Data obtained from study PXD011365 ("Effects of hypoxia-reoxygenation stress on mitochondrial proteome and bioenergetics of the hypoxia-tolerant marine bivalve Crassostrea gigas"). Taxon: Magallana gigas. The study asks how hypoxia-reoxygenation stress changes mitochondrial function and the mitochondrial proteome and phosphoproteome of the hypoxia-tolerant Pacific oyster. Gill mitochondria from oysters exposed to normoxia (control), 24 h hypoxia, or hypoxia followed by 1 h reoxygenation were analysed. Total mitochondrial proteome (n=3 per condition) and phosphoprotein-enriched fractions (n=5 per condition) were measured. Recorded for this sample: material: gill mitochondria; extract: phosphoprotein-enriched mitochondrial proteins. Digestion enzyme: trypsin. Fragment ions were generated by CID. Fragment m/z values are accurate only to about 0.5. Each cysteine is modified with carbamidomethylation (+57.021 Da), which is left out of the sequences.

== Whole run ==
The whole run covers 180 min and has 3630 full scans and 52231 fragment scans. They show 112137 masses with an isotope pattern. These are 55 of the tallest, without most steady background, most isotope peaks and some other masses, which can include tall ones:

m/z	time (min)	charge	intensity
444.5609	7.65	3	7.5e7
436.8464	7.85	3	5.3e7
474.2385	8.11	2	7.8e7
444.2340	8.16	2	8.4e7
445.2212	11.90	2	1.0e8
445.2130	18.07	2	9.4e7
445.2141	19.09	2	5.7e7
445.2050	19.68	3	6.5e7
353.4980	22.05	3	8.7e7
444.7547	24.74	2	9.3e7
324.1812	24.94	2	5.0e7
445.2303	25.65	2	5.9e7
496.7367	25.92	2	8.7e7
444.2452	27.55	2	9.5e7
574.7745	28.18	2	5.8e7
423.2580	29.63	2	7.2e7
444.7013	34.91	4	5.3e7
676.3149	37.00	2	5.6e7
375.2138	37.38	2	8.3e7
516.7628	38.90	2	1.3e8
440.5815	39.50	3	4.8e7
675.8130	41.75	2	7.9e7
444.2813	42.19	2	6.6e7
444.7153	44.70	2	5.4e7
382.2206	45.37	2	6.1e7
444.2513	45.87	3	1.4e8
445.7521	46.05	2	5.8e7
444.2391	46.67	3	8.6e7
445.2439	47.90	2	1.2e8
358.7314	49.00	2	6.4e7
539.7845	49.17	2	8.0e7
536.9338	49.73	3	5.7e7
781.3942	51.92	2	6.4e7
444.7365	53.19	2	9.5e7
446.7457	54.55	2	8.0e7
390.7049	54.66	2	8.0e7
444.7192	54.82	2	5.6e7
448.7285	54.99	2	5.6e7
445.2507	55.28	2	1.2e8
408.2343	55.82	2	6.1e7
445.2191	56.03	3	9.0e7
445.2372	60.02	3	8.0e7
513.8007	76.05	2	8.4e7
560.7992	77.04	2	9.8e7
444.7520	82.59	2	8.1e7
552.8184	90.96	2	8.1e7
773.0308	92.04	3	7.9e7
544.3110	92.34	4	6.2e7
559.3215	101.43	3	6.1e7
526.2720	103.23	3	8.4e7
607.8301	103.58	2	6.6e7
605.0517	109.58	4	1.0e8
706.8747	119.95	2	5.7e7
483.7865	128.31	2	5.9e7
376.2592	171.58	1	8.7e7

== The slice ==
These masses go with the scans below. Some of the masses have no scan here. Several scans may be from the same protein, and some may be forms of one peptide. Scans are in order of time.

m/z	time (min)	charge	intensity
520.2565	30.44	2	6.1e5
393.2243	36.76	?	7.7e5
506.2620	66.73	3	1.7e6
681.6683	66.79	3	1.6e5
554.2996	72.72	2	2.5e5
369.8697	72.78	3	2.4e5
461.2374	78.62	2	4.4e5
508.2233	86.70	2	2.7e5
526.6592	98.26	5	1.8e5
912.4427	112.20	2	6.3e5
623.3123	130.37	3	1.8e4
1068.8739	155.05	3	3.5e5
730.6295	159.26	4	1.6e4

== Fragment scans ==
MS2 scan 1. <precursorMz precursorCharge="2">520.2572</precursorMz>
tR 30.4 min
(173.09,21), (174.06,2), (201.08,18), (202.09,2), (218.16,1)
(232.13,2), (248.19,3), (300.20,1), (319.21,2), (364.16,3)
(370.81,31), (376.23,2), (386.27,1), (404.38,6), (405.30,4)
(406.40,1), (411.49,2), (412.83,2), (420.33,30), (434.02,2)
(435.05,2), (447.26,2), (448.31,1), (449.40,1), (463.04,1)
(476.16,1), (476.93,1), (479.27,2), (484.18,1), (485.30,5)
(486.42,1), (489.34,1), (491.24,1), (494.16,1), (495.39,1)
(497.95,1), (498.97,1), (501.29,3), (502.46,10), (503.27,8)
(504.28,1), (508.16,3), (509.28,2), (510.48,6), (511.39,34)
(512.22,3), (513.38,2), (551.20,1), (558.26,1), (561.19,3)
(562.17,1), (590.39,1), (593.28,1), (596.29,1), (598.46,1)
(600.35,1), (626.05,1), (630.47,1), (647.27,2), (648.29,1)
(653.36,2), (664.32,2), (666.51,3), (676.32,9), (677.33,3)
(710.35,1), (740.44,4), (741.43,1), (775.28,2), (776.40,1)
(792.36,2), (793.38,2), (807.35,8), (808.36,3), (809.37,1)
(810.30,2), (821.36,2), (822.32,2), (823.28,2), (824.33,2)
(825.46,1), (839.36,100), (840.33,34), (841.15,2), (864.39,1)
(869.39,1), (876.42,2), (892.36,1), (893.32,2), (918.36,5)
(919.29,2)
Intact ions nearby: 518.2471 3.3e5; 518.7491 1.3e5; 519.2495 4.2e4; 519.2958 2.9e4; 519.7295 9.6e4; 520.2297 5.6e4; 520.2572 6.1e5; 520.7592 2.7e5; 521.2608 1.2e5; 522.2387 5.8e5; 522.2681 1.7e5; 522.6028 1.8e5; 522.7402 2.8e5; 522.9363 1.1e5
Best candidate: SIYDNAQTK
P(correct): 0.99
Protein: NAD(P)H oxidase (H2O2-forming) (A0A8W8I9Z0, Magallana gigas)
Assignments:
mz,ion
248.19,y2
447.26,y4
561.19,y5
676.32,y6
839.36,y7
420.33,y7^2
201.08,b2
364.16,b3
479.27,b4
664.32,b6
792.36,b7
821.36,y7-18
173.09,a2
511.39,prec-18^2
562.17,y5 isotope
677.33,y6 isotope
840.33,y7 isotope

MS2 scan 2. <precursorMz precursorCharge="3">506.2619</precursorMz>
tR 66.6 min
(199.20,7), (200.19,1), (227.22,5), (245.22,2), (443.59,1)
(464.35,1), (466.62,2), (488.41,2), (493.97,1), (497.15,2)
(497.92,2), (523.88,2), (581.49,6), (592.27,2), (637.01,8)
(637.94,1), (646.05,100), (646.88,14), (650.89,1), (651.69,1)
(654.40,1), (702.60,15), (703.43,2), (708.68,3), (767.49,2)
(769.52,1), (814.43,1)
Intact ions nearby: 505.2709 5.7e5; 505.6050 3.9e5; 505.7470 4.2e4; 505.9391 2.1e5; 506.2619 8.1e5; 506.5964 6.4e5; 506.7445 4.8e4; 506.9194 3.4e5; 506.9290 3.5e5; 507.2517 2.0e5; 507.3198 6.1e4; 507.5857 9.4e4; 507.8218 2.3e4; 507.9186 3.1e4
Best candidate: LLEDDVIEKEGEK
P(correct): 0.90
Protein: General transcription factor 3C polypeptide 1 (CGI_10027533, K1R465, Magallana gigas)
Assignments:
mz,ion
466.62,y8^2
523.88,y9^2
581.49,y10^2
646.05,y11^2
702.60,y12^2
227.22,b2
637.01,y11-18^2
199.20,a2

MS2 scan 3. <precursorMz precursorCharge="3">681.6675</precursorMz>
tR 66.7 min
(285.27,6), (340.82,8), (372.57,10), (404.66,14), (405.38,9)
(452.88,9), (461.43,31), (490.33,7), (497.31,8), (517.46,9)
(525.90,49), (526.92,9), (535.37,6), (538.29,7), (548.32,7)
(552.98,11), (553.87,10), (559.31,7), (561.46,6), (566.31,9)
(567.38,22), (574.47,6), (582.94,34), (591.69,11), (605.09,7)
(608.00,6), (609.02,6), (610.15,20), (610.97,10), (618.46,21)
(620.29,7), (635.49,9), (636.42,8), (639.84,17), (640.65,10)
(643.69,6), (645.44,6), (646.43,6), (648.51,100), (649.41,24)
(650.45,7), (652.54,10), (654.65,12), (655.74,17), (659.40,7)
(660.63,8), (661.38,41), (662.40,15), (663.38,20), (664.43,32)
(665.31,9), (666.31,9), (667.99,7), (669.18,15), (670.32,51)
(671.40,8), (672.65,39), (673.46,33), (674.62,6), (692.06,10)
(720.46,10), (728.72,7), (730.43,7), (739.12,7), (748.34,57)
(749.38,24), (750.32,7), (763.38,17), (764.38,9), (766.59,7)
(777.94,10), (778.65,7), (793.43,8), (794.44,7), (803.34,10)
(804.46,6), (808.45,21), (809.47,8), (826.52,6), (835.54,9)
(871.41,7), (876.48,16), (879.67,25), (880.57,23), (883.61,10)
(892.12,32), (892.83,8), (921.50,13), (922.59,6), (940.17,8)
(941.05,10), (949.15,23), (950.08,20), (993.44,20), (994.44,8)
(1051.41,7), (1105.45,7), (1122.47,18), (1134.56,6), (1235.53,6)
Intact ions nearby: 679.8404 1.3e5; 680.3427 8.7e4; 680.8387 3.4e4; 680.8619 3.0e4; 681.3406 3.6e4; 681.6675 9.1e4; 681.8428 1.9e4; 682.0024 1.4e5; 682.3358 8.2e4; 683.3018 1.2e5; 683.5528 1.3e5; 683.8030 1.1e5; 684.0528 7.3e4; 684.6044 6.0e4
Best candidate: RQPGQLQIENMSGDDLNK
P(correct): 0.99
Protein: NAD(P)H oxidase (H2O2-forming) (A0A8W8I9Z0, Magallana gigas)
Assignments:
mz,ion
661.38,y6
748.34,y7
993.44,y9
497.31,y9^2
1122.47,y10
1235.53,y11
618.46,y11^2
285.27,b2
567.38,b5
340.82,b6^2
808.45,b7
404.66,b7^2
921.50,b8
461.43,b8^2
525.90,b9^2
582.94,b10^2
648.51,b11^2
692.06,b12^2
720.46,b13^2
777.94,b14^2
835.54,b15^2
892.12,b16^2
949.15,b17^2
1105.45,y10-17
663.38,b6-17
749.38,y7 isotope
809.47,b7 isotope
922.59,b8 isotope
994.44,y9 isotope

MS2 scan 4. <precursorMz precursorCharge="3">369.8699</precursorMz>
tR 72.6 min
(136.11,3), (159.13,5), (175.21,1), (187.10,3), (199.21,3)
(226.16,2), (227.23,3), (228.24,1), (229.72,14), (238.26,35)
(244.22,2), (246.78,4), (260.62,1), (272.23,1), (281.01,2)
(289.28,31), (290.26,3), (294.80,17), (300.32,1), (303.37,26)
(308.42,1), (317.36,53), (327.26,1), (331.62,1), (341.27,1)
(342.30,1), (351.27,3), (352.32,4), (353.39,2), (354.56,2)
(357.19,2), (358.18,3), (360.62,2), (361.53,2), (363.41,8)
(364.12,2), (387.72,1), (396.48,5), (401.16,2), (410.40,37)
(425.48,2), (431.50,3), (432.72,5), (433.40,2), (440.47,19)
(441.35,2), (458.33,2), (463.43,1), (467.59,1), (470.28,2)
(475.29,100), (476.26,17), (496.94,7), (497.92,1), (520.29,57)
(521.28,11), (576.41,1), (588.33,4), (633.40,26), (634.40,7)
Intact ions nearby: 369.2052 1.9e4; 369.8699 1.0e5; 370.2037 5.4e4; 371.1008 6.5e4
Best candidate: DKIYLWNR
P(correct): 0.99
Protein: General transcription factor 3C polypeptide 1 (CGI_10027533, K1R465, Magallana gigas)
Assignments:
mz,ion
289.28,y2
475.29,y3
238.26,y3^2
588.33,y4
294.80,y4^2
432.72,y6^2
496.94,y7^2
357.19,b3
520.29,b4
633.40,b5
317.36,b5^2
410.40,b6^2
136.11,Y immonium
159.13,W immonium
476.26,y3 isotope
521.28,b4 isotope
634.40,b5 isotope

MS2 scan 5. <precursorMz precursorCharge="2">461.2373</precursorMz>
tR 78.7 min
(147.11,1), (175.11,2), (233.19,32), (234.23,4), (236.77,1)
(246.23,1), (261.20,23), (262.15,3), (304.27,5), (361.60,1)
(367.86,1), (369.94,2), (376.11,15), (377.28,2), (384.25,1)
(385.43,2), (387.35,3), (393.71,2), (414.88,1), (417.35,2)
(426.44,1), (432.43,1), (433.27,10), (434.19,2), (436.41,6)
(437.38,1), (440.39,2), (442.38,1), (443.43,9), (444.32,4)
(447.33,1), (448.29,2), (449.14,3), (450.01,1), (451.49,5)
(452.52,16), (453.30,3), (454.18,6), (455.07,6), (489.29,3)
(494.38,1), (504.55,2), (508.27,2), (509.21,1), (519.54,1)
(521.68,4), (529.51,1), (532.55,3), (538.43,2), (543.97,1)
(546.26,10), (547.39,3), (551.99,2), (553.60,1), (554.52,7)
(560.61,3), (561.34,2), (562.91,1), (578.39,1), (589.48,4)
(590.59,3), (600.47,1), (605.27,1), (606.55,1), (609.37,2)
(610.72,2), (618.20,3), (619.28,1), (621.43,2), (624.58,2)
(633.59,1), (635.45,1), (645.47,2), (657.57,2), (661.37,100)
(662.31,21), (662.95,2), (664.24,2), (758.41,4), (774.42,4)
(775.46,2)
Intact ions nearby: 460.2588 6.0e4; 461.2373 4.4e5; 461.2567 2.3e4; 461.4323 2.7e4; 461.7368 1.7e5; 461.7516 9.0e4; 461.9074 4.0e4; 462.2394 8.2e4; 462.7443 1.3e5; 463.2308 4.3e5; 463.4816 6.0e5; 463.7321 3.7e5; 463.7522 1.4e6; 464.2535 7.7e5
Best candidate: FLDLEER
P(correct): 0.99
Protein: NAD(P)H oxidase (H2O2-forming) (A0A8W8I9Z0, Magallana gigas)
Assignments:
mz,ion
304.27,y2
433.27,y3
546.26,y4
661.37,y5
774.42,y6
261.20,b2
376.11,b3
489.29,b4
233.19,a2
452.52,prec-18^2
377.28,b3 isotope
434.19,y3 isotope
547.39,y4 isotope
662.31,y5 isotope
775.46,y6 isotope

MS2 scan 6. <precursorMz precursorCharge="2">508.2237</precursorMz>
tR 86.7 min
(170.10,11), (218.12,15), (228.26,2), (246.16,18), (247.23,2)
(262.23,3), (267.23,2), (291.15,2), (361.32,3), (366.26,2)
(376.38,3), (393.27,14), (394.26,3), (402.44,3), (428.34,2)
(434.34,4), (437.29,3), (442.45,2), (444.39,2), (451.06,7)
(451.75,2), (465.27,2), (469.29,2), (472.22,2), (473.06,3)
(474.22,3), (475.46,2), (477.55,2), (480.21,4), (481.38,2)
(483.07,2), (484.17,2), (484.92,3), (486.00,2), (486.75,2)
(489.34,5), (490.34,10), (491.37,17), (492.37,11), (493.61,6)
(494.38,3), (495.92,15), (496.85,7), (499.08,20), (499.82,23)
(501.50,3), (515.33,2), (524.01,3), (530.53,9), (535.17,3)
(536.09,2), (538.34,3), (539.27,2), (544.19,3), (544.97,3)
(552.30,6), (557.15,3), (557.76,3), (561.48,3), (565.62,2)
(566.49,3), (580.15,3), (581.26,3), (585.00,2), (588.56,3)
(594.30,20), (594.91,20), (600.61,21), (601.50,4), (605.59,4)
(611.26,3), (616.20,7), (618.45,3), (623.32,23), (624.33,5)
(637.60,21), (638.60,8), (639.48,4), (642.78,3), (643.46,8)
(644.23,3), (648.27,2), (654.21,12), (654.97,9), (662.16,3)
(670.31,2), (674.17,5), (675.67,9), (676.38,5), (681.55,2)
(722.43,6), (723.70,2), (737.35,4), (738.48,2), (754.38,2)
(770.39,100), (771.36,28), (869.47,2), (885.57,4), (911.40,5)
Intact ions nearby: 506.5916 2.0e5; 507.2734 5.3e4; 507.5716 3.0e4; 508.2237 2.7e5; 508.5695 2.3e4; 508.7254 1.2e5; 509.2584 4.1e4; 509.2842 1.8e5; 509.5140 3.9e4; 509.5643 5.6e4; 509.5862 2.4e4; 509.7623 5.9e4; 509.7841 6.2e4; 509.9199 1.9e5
Best candidate: NMFMMVDK
P(correct): 0.99
Protein: NAD(P)H oxidase (H2O2-forming) (A0A8W8I9Z0, Magallana gigas)
Assignments:
mz,ion
262.23,y2
361.32,y3
623.32,y5
770.39,y6
246.16,b2
393.27,b3
754.38,b6
869.47,b7
737.35,b6-17
218.12,a2
499.08,prec-18^2
394.26,b3 isotope
624.33,y5 isotope
738.48,b6-17 isotope
771.36,y6 isotope

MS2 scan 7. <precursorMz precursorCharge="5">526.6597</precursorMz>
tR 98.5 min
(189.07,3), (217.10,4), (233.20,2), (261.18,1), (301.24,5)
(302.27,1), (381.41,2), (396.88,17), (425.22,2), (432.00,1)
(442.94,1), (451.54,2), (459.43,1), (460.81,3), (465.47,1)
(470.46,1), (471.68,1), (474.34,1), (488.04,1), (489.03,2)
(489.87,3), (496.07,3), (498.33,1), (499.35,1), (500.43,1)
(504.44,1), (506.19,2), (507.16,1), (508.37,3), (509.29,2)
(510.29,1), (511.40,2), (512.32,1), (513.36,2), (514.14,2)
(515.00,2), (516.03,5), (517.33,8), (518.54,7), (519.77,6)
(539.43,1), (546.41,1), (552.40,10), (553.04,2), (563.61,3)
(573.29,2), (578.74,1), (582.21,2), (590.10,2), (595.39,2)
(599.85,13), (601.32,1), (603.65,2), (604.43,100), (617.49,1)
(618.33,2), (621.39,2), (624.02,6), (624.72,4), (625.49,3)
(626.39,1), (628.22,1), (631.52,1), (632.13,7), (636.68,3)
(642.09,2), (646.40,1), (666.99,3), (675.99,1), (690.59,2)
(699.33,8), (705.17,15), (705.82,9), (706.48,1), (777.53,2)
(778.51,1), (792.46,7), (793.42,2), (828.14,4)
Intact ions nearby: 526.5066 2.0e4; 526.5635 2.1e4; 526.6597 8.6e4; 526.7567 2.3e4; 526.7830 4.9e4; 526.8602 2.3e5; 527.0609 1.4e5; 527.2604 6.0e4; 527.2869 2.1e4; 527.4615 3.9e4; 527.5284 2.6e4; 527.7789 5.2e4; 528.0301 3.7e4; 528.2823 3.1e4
Best candidate: SEYHPFTLTSSPHED[+14.0157]YLSVHIR
P(correct): 0.50
Alternatives: SEYHPFTLTSSPHE[+14.0157]DYLSVHIR 0.25; SEYHPFTLTSSPHEDYLSVHIR[+14.0157] 0.15
Protein: NAD(P)H oxidase (H2O2-forming) (A0A8W8I9Z0, Magallana gigas)
Assignments for the leading candidate:
mz,ion
425.22,y3
690.59,y11^2
777.53,y13^2
828.14,y14^2
552.40,y14^3
705.17,y18^3
217.10,b2
517.33,b4
189.07,a2

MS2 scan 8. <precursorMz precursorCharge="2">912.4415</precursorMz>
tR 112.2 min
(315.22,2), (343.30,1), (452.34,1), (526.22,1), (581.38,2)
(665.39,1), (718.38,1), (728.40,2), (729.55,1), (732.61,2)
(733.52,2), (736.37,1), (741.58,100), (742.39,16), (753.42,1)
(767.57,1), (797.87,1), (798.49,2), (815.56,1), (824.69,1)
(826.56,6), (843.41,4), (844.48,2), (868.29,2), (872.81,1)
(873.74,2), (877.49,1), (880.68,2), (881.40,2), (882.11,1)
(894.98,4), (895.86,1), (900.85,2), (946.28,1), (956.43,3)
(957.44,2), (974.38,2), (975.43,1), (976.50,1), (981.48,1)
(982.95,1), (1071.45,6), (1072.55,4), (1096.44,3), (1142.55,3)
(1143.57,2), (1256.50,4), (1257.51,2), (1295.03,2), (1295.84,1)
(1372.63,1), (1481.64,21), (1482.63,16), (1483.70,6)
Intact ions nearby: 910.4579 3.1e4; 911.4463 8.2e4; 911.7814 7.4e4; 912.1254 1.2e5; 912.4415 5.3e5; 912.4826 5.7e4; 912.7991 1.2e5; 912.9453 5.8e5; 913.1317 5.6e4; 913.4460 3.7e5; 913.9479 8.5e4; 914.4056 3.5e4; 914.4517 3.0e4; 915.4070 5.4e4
Best candidate: TAGLPQNADIDFESFAK
P(correct): 0.99
Protein: NAD(P)H oxidase (H2O2-forming) (A0A8W8I9Z0, Magallana gigas)
Assignments:
mz,ion
728.40,y6
843.41,y7
956.43,y8
1071.45,y9
1142.55,y10
1256.50,y11
1481.64,y13
741.58,y13^2
826.56,y15^2
981.48,b10
1096.44,b11
1372.63,b13
315.22,a4
729.55,y6 isotope
844.48,y7 isotope
957.44,y8 isotope
1072.55,y9 isotope
1143.57,y10 isotope
1257.51,y11 isotope
1482.63,y13 isotope

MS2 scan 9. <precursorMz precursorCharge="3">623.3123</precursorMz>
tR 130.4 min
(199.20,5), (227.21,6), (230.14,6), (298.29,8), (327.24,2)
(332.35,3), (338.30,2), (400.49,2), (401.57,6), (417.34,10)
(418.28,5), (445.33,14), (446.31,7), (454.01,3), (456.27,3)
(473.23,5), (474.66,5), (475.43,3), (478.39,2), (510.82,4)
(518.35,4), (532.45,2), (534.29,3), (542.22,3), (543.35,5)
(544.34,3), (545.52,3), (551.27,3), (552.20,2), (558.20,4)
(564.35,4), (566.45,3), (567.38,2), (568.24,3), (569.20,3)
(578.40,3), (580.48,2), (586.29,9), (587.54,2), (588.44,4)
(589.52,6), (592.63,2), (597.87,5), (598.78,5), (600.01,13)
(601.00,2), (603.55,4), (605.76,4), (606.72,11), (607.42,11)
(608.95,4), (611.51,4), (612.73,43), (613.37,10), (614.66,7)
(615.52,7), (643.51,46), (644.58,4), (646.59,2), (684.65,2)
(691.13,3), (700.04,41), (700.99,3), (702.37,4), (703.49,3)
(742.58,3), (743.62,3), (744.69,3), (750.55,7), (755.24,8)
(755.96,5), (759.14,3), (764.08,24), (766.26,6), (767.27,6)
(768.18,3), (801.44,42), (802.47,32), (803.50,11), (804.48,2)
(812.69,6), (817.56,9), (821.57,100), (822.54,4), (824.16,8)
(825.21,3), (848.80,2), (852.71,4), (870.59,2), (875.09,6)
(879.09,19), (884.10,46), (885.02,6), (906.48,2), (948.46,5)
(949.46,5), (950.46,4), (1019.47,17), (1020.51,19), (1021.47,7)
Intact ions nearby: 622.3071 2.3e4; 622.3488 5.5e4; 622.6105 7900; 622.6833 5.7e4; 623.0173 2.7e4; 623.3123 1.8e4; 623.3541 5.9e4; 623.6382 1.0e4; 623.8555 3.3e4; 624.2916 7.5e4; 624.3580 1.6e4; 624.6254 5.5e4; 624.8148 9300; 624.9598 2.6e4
Best candidate: unassigned

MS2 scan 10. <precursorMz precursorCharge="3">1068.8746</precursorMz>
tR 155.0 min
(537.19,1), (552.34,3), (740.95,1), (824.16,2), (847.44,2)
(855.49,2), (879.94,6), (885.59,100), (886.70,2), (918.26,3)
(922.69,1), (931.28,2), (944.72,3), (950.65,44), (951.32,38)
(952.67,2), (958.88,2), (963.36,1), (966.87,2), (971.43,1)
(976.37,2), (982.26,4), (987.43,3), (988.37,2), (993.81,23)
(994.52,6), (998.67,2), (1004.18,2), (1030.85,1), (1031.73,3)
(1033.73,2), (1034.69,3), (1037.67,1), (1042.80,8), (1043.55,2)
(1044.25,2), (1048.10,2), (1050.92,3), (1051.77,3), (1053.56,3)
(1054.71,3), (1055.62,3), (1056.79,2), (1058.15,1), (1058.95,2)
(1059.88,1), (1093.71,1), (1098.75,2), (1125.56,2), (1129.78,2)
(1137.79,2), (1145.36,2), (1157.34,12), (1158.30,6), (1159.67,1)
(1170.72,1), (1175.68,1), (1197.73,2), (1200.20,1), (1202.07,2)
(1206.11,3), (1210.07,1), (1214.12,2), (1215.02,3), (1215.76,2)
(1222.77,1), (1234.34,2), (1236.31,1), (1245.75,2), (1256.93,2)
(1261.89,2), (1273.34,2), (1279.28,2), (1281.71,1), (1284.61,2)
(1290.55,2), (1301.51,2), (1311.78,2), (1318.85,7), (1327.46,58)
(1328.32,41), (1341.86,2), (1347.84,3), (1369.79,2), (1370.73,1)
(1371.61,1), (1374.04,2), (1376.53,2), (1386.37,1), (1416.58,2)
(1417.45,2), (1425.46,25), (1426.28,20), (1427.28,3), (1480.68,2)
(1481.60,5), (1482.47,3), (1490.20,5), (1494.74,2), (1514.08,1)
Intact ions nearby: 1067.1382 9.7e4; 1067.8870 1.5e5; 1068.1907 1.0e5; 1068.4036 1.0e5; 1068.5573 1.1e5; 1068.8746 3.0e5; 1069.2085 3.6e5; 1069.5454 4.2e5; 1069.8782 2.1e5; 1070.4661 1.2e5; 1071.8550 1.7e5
Best candidate: LIEPVPQDGFFNNLNHPDWGAVDDILIR
P(correct): 0.90
Protein: NAD(P)H oxidase (H2O2-forming) (A0A8W8I9Z0, Magallana gigas)
Assignments:
mz,ion
1157.34,y20^2
1327.46,y23^2
885.59,y23^3
1425.46,y25^2
950.65,y25^3
993.81,y26^3
552.34,b5

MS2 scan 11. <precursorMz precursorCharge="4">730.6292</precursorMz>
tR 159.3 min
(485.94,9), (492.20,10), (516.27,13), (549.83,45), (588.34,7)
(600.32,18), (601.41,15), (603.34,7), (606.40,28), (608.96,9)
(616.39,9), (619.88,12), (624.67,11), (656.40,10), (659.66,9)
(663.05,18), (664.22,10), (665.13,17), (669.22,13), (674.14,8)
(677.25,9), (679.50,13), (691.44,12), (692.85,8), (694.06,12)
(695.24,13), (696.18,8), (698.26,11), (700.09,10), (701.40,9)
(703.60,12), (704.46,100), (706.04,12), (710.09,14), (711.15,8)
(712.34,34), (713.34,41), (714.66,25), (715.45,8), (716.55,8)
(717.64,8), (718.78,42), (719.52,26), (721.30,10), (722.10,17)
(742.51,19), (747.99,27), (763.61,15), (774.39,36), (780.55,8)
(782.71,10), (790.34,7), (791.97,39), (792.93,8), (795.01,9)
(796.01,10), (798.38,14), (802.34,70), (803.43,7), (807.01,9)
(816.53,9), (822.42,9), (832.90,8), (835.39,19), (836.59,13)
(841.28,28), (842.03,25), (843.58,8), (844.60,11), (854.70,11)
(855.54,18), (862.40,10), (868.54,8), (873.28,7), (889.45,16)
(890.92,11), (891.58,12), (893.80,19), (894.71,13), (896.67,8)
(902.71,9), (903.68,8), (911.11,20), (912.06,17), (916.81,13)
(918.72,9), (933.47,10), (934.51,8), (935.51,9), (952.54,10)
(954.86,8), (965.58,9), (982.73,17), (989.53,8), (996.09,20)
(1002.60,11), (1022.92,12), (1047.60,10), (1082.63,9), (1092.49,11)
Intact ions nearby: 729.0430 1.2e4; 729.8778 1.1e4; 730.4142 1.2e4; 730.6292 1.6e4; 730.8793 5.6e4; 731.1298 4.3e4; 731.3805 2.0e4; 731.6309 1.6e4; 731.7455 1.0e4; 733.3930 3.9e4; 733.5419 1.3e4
Best candidate: TAMLVYFGQQVVEEILDVQR[+14.0157]PGCPR
P(correct): 0.40
Alternatives: TAMLVYFGQQVVEEILDVQRPGCPR[+14.0157] 0.30; TAMLVYFGQQVVEEILD[+14.0157]VQRPGCPR 0.15; none of these 0.15
Protein: NAD(P)H oxidase (H2O2-forming) (A0A8W8I9Z0, Magallana gigas)
Assignments for the leading candidate:
mz,ion
549.83,y9^2
791.97,y13^2
1047.60,y18^2
802.34,y20^3
516.27,b5
1082.63,b19^2
798.38,b14^2 or a7

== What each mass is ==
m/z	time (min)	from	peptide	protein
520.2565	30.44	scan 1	SIYDNAQTK	NAD(P)H oxidase (H2O2-forming) (A0A8W8I9Z0)
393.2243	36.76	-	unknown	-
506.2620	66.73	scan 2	LLEDDVIEKEGEK	General transcription factor 3C polypeptide 1 (K1R465)
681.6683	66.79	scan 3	RQPGQLQIENMSGDDLNK	NAD(P)H oxidase (H2O2-forming) (A0A8W8I9Z0)
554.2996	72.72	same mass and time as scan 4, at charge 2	DKIYLWNR	General transcription factor 3C polypeptide 1 (K1R465)
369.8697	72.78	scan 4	DKIYLWNR	General transcription factor 3C polypeptide 1 (K1R465)
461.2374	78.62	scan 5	FLDLEER	NAD(P)H oxidase (H2O2-forming) (A0A8W8I9Z0)
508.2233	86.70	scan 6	NMFMMVDK	NAD(P)H oxidase (H2O2-forming) (A0A8W8I9Z0)
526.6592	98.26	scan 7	SEYHPFTLTSSPHED[+14.0157]YLSVHIR (site uncertain)	NAD(P)H oxidase (H2O2-forming) (A0A8W8I9Z0)
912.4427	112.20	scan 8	TAGLPQNADIDFESFAK	NAD(P)H oxidase (H2O2-forming) (A0A8W8I9Z0)
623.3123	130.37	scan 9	unknown	-
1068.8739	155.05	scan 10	LIEPVPQDGFFNNLNHPDWGAVDDILIR	NAD(P)H oxidase (H2O2-forming) (A0A8W8I9Z0)
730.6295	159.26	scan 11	TAMLVYFGQQVVEEILDVQR[+14.0157]PGCPR (site uncertain)	NAD(P)H oxidase (H2O2-forming) (A0A8W8I9Z0)

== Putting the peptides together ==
- Scans 1, 3, 5, 6, 7, 8, 10 and 11: 8 peptides of NAD(P)H oxidase (H2O2-forming) (A0A8W8I9Z0, Magallana gigas). These scans cover residues 33-60, 102-126, 768-774, 801-809, 830-847, 873-880, 957-973 and 1336-1357 of its 1573 residues.
- Scans 2 and 4: 2 peptides of General transcription factor 3C polypeptide 1 (CGI_10027533, K1R465, Magallana gigas). These scans cover residues 591-603 and 607-614 of its 639 residues.